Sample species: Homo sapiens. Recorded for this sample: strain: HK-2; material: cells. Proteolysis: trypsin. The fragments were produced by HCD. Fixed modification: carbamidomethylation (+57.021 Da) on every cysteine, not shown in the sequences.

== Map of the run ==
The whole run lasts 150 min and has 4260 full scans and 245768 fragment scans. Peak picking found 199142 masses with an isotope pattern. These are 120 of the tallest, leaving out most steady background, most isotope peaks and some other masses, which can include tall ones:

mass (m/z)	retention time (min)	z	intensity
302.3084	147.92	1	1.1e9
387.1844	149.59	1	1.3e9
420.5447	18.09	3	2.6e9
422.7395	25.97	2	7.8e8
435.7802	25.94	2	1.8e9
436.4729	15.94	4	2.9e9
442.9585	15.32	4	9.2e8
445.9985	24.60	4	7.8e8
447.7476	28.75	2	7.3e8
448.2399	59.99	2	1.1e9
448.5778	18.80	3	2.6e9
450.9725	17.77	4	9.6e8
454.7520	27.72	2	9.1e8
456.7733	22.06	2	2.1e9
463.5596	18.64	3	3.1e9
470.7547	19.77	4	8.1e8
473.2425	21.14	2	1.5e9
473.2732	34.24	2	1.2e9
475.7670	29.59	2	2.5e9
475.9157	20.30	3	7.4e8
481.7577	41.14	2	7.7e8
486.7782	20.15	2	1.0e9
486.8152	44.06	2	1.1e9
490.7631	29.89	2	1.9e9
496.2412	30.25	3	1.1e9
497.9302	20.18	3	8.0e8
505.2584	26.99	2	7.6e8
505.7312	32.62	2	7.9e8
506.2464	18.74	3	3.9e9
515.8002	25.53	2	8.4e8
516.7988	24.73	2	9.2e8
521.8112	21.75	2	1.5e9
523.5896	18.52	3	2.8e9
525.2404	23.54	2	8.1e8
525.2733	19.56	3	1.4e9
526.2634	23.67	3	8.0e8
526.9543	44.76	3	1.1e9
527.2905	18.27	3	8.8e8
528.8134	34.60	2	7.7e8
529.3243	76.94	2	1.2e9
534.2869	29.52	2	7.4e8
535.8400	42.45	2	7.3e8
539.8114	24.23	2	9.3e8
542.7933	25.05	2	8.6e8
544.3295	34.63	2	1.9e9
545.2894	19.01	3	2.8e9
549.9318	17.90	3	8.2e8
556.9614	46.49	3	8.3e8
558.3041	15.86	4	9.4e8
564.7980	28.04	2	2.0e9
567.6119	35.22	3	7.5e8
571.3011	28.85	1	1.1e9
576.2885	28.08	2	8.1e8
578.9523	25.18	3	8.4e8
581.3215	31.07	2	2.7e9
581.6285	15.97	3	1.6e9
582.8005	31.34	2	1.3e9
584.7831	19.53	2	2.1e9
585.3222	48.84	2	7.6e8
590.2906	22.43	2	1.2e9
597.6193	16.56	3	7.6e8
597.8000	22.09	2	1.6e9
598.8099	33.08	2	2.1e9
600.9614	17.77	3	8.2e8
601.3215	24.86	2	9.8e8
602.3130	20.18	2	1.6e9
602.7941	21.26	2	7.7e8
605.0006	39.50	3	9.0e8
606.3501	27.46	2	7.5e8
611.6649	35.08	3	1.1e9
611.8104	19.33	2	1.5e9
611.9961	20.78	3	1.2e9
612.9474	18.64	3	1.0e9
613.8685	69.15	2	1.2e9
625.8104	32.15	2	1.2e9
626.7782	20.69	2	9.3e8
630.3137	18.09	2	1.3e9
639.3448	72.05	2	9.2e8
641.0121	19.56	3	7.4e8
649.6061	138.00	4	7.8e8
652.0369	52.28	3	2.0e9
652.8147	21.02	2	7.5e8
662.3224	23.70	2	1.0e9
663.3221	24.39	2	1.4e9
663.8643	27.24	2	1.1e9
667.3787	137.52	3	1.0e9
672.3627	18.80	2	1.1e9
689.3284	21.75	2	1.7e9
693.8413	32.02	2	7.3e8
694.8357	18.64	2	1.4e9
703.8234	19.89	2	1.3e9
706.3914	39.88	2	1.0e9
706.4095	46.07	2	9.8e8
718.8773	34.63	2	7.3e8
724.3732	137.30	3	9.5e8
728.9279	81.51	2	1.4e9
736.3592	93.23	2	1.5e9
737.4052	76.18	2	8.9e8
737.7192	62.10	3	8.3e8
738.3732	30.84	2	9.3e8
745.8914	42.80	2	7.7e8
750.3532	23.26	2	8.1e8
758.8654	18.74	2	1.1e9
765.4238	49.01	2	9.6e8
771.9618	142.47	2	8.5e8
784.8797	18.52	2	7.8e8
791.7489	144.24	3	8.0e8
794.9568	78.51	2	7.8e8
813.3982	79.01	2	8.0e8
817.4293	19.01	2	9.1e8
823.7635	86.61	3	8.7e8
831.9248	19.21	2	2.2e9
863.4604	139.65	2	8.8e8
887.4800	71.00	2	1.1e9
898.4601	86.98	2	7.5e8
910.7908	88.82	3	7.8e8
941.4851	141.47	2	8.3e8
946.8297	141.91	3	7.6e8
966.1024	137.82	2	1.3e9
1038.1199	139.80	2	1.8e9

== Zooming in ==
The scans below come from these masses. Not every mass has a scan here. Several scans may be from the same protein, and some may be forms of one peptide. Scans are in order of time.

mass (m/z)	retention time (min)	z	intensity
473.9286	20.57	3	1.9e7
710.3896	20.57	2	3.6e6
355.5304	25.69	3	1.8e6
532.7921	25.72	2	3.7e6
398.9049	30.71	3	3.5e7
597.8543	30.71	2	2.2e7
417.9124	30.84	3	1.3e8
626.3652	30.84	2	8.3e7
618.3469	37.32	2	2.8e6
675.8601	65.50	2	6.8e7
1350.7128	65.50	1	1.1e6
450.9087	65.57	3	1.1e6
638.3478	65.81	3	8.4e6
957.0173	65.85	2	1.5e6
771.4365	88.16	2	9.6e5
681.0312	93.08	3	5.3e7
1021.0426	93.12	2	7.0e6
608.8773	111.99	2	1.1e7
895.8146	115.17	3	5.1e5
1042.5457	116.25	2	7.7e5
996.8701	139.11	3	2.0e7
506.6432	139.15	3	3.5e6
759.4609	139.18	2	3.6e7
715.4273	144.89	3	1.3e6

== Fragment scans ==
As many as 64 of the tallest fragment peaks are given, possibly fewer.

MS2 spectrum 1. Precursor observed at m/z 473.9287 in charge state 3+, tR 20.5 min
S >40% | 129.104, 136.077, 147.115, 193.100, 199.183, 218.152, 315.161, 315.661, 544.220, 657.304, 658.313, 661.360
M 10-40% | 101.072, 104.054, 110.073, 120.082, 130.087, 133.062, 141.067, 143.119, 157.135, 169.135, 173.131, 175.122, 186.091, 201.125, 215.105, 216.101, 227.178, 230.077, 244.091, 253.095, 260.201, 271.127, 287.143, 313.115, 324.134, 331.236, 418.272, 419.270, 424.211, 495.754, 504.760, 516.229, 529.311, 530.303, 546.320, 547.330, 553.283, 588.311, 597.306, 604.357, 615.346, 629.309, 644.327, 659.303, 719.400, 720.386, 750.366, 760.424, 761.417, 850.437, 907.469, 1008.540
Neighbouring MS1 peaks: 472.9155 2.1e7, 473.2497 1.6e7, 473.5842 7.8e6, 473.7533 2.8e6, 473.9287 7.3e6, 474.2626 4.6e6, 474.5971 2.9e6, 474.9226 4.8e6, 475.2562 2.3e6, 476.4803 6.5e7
Ions assigned: 147.12 is y1 | 260.20 is y2 | 719.40 is y6 | 850.44 is y7 | 907.47 is y8 | 504.76 is y9++ | 597.31 is y11++ | 227.18 is b2 | 129.10 is y1-H2O | 130.09 is y1-NH3 | 495.75 is y9-H2O++ | 199.18 is a2 | 104.05 is immonium M
Assignment: LIANTGMDTDKIK
Match probability: 99%

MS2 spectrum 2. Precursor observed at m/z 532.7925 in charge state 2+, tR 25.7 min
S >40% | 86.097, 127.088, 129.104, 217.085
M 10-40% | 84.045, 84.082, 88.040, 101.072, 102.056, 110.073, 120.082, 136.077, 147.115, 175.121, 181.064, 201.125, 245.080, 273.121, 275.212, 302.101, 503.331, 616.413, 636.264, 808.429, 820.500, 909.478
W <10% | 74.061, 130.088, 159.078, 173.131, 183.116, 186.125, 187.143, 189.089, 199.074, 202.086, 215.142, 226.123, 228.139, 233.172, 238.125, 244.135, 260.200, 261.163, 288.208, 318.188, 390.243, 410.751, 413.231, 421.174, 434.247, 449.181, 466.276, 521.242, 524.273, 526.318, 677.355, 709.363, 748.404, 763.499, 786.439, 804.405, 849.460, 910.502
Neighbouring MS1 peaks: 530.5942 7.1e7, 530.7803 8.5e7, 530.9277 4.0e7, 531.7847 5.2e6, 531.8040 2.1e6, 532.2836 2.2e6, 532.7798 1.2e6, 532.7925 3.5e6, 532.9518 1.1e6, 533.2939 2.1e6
Ions assigned: 147.12 is y1 | 275.21 is y2 | 390.24 is y3 | 503.33 is y4 | 616.41 is y5 | 820.50 is y7 | 410.75 is y7++ | 245.08 is b2 | 302.10 is b3 | 449.18 is b4 | 129.10 is y1-H2O | 130.09 is y1-NH3 | 466.28 is y8-H2O++ | 88.04 is a1 | 217.09 is a2 | 524.27 is parent-NH3++ | 84.05 is immonium E-H2O | 84.08 is immonium K-NH3 | 86.10 is immonium L/I | 102.06 is immonium E | 120.08 is immonium F
Assignment: DEGFLLDKK
Match probability: 98%

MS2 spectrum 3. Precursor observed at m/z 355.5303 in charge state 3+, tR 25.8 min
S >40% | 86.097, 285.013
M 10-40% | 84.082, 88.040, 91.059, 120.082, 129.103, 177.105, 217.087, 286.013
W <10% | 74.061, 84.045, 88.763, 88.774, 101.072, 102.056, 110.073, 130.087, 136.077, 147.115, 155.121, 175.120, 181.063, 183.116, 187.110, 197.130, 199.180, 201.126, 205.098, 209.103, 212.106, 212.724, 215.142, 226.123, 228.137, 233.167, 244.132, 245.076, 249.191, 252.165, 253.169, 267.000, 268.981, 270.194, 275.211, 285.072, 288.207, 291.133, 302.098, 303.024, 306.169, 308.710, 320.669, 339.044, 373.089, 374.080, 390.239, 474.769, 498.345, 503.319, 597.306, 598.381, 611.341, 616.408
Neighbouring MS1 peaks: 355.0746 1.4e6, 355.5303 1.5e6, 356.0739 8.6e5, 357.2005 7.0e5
The same neutral mass as scan 2, in a different charge state and at about the same time. The peaks in common include that scan's b2, b3, y1, y2, y3, y4 and y5.
Ions assigned: 147.12 is y1 | 74.06 is y1++ | 275.21 is y2 | 390.24 is y3 | 503.32 is y4 | 252.17 is y4++ | 616.41 is y5 | 308.71 is y5++ | 245.08 is b2 | 302.10 is b3 | 129.10 is y1-H2O | 130.09 is y1-NH3 | 187.11 is y3-NH3++ | 88.04 is a1 | 217.09 is a2 | 84.05 is immonium E-H2O | 84.08 is immonium K-NH3 | 86.10 is immonium L/I | 102.06 is immonium E | 120.08 is immonium F
Assignment: DEGFLLDKK
Match probability: 90%

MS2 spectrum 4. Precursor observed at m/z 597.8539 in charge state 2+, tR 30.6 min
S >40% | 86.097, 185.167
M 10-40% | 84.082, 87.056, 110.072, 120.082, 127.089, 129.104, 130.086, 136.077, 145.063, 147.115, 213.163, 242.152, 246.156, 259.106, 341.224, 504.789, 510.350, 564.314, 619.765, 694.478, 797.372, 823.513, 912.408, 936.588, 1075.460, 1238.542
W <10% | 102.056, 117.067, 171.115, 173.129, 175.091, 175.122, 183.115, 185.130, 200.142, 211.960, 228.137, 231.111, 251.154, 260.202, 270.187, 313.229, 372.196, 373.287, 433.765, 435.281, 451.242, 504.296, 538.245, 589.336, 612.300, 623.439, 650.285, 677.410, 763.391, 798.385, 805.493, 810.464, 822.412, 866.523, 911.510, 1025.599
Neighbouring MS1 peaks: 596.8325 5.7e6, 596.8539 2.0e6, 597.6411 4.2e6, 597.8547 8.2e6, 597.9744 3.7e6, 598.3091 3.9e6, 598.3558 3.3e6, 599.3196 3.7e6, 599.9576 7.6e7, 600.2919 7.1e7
Ions assigned: 147.12 is y1 | 260.20 is y2 | 373.29 is y3 | 510.35 is y4 | 623.44 is y5 | 694.48 is y6 | 823.51 is y7 | 936.59 is y8 | 145.06 is b2 | 259.11 is b3 | 372.20 is b4 | 822.41 is b8 | 129.10 is y1-H2O | 130.09 is y1-NH3 | 805.49 is y7-H2O | 117.07 is a2 | 231.11 is a3 | 589.34 is parent-NH3++ | 84.08 is immonium K-NH3 | 86.10 is immonium L/I | 87.06 is immonium N | 102.06 is immonium E | 110.07 is immonium H
Assignment: SGNLEAIHIIK
Match probability: 99%

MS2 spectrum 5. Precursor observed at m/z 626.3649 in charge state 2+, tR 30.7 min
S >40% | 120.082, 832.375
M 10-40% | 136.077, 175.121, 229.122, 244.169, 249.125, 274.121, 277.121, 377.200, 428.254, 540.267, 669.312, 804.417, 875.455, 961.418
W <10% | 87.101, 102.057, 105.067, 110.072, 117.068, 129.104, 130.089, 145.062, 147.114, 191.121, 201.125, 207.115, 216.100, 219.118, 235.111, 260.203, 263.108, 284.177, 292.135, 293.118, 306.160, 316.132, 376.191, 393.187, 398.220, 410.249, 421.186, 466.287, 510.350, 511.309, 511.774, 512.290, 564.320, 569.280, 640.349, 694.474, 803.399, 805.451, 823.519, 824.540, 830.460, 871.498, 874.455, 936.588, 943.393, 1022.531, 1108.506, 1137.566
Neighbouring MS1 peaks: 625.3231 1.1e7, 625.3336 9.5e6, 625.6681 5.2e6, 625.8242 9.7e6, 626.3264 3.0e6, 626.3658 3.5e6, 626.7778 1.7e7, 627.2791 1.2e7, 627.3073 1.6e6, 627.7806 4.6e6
Compared with scan 4, the neutral mass is about 57.02 Da heavier. The peaks in common include that scan's y1, y2, y4, y6, y7 and y8. Shifted by that mass: scan 4's b3 to 316.13 (b4 here).
Ions assigned: 147.11 is y1 | 260.20 is y2 | 510.35 is y4 | 694.47 is y6 | 823.52 is y7 | 936.59 is y8 | 145.06 is b2 | 316.13 is b4 | 129.10 is y1-H2O | 130.09 is y1-NH3 | 117.07 is a2 | 102.06 is immonium E | 110.07 is immonium H
Assignment: GSGNLEAIHIIK
Match probability: 90%

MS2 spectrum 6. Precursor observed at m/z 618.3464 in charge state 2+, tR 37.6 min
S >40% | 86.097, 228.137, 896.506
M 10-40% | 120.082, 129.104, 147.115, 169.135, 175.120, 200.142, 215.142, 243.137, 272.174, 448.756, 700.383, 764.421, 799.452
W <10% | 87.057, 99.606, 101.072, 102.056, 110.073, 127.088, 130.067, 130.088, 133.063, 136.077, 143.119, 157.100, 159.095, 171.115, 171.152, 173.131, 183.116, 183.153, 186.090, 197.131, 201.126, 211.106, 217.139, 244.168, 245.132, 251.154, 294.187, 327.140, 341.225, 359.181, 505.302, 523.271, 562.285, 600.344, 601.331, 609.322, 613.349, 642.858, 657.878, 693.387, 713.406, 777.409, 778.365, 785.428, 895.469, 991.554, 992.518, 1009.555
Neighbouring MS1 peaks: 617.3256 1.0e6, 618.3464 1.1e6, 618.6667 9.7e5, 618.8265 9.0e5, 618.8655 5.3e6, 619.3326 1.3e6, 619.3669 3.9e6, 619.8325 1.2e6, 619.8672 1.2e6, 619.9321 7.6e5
Ions assigned: 147.12 is y1 | 693.39 is y7 | 764.42 is y8 | 991.55 is y10 | 245.13 is b2 | 359.18 is b3 | 129.10 is y1-H2O | 130.09 is y1-NH3 | 217.14 is a2 | 86.10 is immonium L/I | 87.06 is immonium N
Assignment: LMNIAGTTLSSK
Match probability: 70%

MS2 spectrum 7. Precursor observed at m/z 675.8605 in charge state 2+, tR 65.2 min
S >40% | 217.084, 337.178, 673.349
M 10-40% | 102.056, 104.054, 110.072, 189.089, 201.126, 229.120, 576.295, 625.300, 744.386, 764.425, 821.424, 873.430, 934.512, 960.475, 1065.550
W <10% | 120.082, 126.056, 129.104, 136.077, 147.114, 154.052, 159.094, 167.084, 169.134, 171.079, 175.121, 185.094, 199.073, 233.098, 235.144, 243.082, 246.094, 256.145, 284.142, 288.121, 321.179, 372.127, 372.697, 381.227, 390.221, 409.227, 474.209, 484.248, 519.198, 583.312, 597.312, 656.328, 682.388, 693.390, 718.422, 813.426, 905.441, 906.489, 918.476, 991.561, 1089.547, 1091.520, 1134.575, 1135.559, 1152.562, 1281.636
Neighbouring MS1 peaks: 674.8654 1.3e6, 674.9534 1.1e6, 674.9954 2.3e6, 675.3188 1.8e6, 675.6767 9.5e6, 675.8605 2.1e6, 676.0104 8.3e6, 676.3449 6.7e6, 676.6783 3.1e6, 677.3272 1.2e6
Ions assigned: 147.11 is y1 | 321.18 is y3 | 693.39 is y7 | 764.43 is y8 | 991.56 is y10 | 229.12 is b2 | 474.21 is b4 | 129.10 is y1-H2O | 201.13 is a2 | 104.05 is immonium M
Assignment: DLMNIAGTTLSSK
Match probability: 90%

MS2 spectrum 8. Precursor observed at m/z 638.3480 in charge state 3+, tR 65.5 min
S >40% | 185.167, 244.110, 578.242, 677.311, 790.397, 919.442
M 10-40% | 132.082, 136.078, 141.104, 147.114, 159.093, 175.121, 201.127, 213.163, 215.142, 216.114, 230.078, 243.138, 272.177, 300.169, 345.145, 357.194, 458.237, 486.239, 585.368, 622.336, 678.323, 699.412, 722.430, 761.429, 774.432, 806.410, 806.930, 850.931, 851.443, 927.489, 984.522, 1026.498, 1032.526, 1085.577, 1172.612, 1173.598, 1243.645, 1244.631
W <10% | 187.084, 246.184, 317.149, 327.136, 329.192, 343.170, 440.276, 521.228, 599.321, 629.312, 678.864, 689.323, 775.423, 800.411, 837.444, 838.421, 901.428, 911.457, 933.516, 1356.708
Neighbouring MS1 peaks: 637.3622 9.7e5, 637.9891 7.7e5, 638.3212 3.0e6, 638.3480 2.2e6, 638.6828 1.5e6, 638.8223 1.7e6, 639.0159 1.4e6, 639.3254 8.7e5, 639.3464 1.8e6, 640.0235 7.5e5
Ions assigned: 147.11 is y1 | 246.18 is y2 | 585.37 is y5 | 722.43 is y6 | 837.44 is y7 | 984.52 is y8 | 1085.58 is y9 | 1172.61 is y10 | 1243.65 is y11 | 622.34 is y11++ | 1356.71 is y12 | 678.86 is y12++ | 800.41 is y15++ | 850.93 is y16++ | 213.16 is b2 | 1173.60 is b12-H2O | 185.17 is a2 | 345.15 is internal TGGE
Assignment: LVTGGEIASTFDHPELVK
Match probability: 99%

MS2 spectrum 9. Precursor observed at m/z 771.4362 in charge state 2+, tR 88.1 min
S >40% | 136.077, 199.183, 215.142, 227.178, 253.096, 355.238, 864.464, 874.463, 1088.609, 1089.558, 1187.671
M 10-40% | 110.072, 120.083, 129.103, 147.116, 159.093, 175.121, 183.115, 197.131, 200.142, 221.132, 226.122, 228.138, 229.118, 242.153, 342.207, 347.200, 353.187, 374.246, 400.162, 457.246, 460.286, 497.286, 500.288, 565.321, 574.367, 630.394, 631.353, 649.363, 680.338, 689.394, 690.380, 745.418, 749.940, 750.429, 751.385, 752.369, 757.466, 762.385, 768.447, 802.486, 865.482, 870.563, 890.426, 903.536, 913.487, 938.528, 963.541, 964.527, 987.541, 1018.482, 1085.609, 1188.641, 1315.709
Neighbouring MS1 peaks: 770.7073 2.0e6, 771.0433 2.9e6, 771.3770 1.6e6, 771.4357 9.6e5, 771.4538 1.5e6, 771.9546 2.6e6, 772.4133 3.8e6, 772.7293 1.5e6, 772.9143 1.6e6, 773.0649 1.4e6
Ions assigned: none
Assignment: not identified

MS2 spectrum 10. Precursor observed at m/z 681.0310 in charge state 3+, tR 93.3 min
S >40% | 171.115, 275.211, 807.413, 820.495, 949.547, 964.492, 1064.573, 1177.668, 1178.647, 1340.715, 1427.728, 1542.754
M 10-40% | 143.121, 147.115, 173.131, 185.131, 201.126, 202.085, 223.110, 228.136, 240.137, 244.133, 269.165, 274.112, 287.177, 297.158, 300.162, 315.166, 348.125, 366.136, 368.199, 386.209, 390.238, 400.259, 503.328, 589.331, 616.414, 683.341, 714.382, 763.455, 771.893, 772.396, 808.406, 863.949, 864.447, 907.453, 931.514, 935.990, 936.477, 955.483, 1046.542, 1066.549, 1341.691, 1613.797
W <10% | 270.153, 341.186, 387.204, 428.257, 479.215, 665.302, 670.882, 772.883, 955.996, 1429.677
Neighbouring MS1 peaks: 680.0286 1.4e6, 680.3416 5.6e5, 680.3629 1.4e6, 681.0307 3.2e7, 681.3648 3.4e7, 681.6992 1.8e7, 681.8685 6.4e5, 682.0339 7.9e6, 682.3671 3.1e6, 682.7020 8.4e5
Compared with scan 2, this peptide measures about 976.50 Da heavier. The peaks in common include that scan's y1, y2, y3, y4, y5 and y7.
Ions assigned: 147.12 is y1 | 275.21 is y2 | 390.24 is y3 | 503.33 is y4 | 616.41 is y5 | 820.50 is y7 | 949.55 is y8 | 1064.57 is y9 | 1177.67 is y10 | 589.33 is y10++ | 1340.72 is y11 | 1427.73 is y12 | 714.38 is y12++ | 1542.75 is y13 | 771.89 is y13++ | 1613.80 is y14 | 807.41 is y14++ | 863.95 is y15++ | 907.45 is y16++ | 935.99 is y17++ | 964.49 is y18++ | 171.12 is b2 | 228.14 is b3 | 315.17 is b4 | 428.26 is b5 | 931.51 is y8-H2O | 1046.54 is y9-H2O | 955.48 is y18-H2O++ | 956.00 is y18-NH3++ | 297.16 is b4-H2O | 683.34 is b8-H2O | 143.12 is a2 | 400.26 is a5 | 173.13 is internal SL-CO | 185.13 is internal LA | 201.13 is internal SL | 202.09 is internal GGS | 244.13 is internal DK | 348.13 is internal DSY-H2O | 366.14 is internal DSY | 479.22 is internal DSYL | 772.40 is y13++ isotope | 864.45 is y15++ isotope
Assignment: LGGSLADSYLDEGFLLDKK
Match probability: 99%

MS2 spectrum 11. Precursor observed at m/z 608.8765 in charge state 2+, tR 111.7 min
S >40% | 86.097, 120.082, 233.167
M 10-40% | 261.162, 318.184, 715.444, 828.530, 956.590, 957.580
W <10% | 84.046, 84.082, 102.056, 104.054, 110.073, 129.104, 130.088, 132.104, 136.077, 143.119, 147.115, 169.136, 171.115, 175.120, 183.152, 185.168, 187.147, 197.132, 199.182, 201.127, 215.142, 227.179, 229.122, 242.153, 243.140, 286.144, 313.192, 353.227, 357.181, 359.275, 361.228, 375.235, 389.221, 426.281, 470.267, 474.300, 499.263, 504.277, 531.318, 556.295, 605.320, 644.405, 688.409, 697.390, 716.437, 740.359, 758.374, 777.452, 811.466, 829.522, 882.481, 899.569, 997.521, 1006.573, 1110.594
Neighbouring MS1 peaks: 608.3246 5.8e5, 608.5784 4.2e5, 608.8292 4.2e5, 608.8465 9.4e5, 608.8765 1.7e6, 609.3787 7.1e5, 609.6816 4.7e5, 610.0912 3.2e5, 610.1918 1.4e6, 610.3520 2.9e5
Ions assigned: 147.12 is y1 | 359.28 is y3 | 474.30 is y4 | 531.32 is y5 | 644.41 is y6 | 715.44 is y7 | 828.53 is y8 | 899.57 is y9 | 956.59 is y10 | 261.16 is b2 | 318.18 is b3 | 389.22 is b4 | 129.10 is y1-H2O | 130.09 is y1-NH3 | 233.17 is a2 | 361.23 is a4 | 143.12 is internal IG-CO | 171.12 is internal IG | 201.13 is internal DL-CO | 229.12 is internal DL | 242.15 is internal IGA | 286.14 is internal IGD | 313.19 is internal GAIA | 357.18 is internal AIGD | 84.08 is immonium K-NH3 | 86.10 is immonium L/I | 120.08 is immonium F
Assignment: FIGAIAIGDLVK
Match probability: 99%

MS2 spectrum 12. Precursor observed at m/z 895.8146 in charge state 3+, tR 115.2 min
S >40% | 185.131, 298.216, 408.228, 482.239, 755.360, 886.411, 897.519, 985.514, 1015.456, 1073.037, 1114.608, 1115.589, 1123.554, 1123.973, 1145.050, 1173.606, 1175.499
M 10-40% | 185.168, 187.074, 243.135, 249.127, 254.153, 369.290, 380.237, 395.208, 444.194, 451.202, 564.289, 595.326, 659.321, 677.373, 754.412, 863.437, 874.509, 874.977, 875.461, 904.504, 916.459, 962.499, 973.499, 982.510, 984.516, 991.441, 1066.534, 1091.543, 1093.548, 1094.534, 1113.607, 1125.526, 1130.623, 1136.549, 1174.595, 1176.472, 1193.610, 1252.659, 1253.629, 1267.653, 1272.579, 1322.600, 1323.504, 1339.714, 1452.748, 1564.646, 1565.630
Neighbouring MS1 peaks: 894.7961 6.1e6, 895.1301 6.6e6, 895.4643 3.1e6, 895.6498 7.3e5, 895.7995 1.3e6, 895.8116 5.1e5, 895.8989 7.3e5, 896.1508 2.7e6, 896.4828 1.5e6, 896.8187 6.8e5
Ions assigned: none
Assignment: not identified

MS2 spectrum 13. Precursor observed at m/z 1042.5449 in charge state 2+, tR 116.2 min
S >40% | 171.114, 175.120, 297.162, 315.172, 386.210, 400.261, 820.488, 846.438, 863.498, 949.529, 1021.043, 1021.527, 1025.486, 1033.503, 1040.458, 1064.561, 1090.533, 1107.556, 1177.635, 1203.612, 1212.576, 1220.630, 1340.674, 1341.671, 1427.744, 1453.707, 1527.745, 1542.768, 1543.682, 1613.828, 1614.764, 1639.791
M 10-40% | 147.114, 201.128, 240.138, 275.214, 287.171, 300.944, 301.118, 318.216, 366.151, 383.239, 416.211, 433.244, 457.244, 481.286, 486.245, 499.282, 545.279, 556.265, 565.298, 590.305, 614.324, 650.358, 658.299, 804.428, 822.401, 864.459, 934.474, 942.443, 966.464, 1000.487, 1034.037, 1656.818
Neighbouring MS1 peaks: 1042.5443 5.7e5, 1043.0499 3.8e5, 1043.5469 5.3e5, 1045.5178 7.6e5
Relative to scan 10, the neutral mass is about 43.00 Da heavier. Shared peaks include scan 10's b2, b4 and y1. Shifted by that mass: that scan's y2 to 318.22, y3 to 433.24, y7 to 863.50, y9 to 1107.56, y14 to 1656.82.
Ions assigned: 147.11 is y1 | 318.22 is y2 | 433.24 is y3 | 863.50 is y7 | 1107.56 is y9 | 1220.63 is y10 | 1656.82 is y14 | 171.11 is b2 | 315.17 is b4 | 499.28 is b6 | 614.32 is b7 | 416.21 is y3-NH3 | 1090.53 is y9-NH3 | 545.28 is y9-H2O++ | 1203.61 is y10-NH3 | 1453.71 is y12-NH3 | 1639.79 is y14-NH3 | 297.16 is b4-H2O | 481.29 is b6-H2O | 287.17 is a4 | 1034.04 is parent-NH3++
Assignment: LGGSLADSYLDEGFLLDK(+43.01)K
Match probability: 50%
Close rivals: LGGSLADSYLDEGFLLDKK(+43.01), probability 10%
The fragments leave the site open.

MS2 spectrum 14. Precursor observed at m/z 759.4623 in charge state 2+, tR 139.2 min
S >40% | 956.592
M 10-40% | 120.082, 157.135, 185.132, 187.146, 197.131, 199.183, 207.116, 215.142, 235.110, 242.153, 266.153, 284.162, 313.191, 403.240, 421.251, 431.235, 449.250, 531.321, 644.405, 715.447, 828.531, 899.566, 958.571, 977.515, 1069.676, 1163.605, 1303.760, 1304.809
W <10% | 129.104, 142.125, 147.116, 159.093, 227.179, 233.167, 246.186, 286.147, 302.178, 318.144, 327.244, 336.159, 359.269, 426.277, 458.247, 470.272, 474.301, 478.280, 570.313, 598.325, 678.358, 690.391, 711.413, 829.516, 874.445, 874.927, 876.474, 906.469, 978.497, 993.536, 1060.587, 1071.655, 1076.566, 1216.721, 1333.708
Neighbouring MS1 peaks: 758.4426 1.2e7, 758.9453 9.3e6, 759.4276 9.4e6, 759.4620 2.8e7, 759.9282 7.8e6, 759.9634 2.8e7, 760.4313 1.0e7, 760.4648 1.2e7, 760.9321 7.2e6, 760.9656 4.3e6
Compared with scan 11, this peptide measures about 301.17 Da heavier. Shared peaks include that scan's y3, y4, y5, y6, y7, y8, y9 and y10. Shifted by that mass: scan 11's b4 to 690.39 (b7 here).
Ions assigned: 147.12 is y1 | 246.19 is y2 | 359.27 is y3 | 474.30 is y4 | 531.32 is y5 | 644.41 is y6 | 715.45 is y7 | 828.53 is y8 | 899.57 is y9 | 956.59 is y10 | 1069.68 is y11 | 215.14 is b2 | 302.18 is b3 | 449.25 is b4 | 690.39 is b7 | 129.10 is y1-H2O | 197.13 is b2-H2O | 284.16 is b3-H2O | 431.24 is b4-H2O | 187.15 is a2 | 421.25 is a4 | 157.14 is internal AI-CO | 185.13 is internal AI | 207.12 is internal SF-CO | 235.11 is internal SF | 242.15 is internal IGA | 313.19 is internal GAIA | 336.16 is internal TSF | 120.08 is immonium F
Assignment: LTSFIGAIAIGDLVK
Match probability: 99%

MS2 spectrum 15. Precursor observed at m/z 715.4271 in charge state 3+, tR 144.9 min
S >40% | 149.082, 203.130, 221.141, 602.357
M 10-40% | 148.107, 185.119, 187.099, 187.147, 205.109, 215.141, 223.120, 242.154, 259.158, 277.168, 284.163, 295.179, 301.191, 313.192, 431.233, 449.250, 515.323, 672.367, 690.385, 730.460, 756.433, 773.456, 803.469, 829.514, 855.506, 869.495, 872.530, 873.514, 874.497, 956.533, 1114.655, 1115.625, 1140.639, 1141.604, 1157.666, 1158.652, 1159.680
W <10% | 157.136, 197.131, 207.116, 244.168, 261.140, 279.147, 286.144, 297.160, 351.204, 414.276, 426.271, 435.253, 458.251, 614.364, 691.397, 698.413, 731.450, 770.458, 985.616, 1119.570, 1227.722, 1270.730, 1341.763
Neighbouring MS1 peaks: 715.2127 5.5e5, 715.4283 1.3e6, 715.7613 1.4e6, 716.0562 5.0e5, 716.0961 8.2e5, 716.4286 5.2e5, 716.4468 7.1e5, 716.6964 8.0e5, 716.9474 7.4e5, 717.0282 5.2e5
Compared with scan 14, the neutral mass is about 626.35 Da heavier. Shared peaks include scan 14's b2, b4 and b7. Moved by the same mass: that scan's y1 to 773.46 (y7 here), y2 to 872.53 (y8 here), y3 to 985.62 (y9 here), y5 to 1157.67 (y11 here), y6 to 1270.73 (y12 here).
Ions assigned: 244.17 is y2 | 301.19 is y3 | 414.28 is y4 | 515.32 is y5 | 602.36 is y6 | 773.46 is y7 | 872.53 is y8 | 985.62 is y9 | 1157.67 is y11 | 1270.73 is y12 | 215.14 is b2 | 449.25 is b4 | 690.39 is b7 | 803.47 is b8 | 756.43 is y7-NH3 | 855.51 is y8-NH3 | 1140.64 is y11-NH3 | 197.13 is b2-H2O | 284.16 is b3-H2O | 431.23 is b4-H2O | 672.37 is b7-H2O | 187.15 is a2 | 242.15 is internal IGA | 286.14 is internal IGD | 313.19 is internal GAIA
Assignment: LTSFIGAIAIGDLVK(+43.01)STLGPK
Match probability: 90%

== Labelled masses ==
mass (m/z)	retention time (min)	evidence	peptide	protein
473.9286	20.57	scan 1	LIANTGMDTDKIK	CCT2
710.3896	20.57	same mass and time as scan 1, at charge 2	LIANTGMDTDKIK	CCT2
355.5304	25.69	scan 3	DEGFLLDKK	CCT2
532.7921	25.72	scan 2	DEGFLLDKK	CCT2
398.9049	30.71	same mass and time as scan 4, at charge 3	SGNLEAIHIIK	CCT2
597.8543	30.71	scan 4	SGNLEAIHIIK	CCT2
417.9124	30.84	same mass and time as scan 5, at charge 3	GSGNLEAIHIIK	CCT2
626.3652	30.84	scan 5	GSGNLEAIHIIK	CCT2
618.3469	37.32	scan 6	LMNIAGTTLSSK (uncertain)	CCT2, if the peptide is right
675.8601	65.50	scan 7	DLMNIAGTTLSSK	CCT2
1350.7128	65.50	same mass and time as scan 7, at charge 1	DLMNIAGTTLSSK	CCT2
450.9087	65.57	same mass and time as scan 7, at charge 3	DLMNIAGTTLSSK	CCT2
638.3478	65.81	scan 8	LVTGGEIASTFDHPELVK	CCT2
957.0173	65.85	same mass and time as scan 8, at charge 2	LVTGGEIASTFDHPELVK	CCT2
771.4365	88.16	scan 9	unassigned	-
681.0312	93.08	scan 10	LGGSLADSYLDEGFLLDKK	CCT2
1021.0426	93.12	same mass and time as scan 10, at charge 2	LGGSLADSYLDEGFLLDKK	CCT2
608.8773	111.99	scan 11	FIGAIAIGDLVK	CCT2
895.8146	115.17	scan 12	unassigned	-
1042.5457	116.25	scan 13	LGGSLADSYLDEGFLLDK(+43.01)K (uncertain)	CCT2, if the peptide is right
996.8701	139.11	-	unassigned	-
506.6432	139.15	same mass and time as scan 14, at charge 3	LTSFIGAIAIGDLVK	CCT2
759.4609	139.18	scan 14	LTSFIGAIAIGDLVK	CCT2
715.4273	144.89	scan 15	LTSFIGAIAIGDLVK(+43.01)STLGPK	CCT2

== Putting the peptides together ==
- Scans 1, 2, 3, 4, 5, 7, 8, 10, 11, 14 and 15: 10 peptides of T-complex protein 1 subunit beta (CCT2, P78371). These scans cover residues 26-46, 158-170, 192-203, 205-223, 238-250 and 325-342 of its 535 residues. Scans 6 and 13 may belong here too.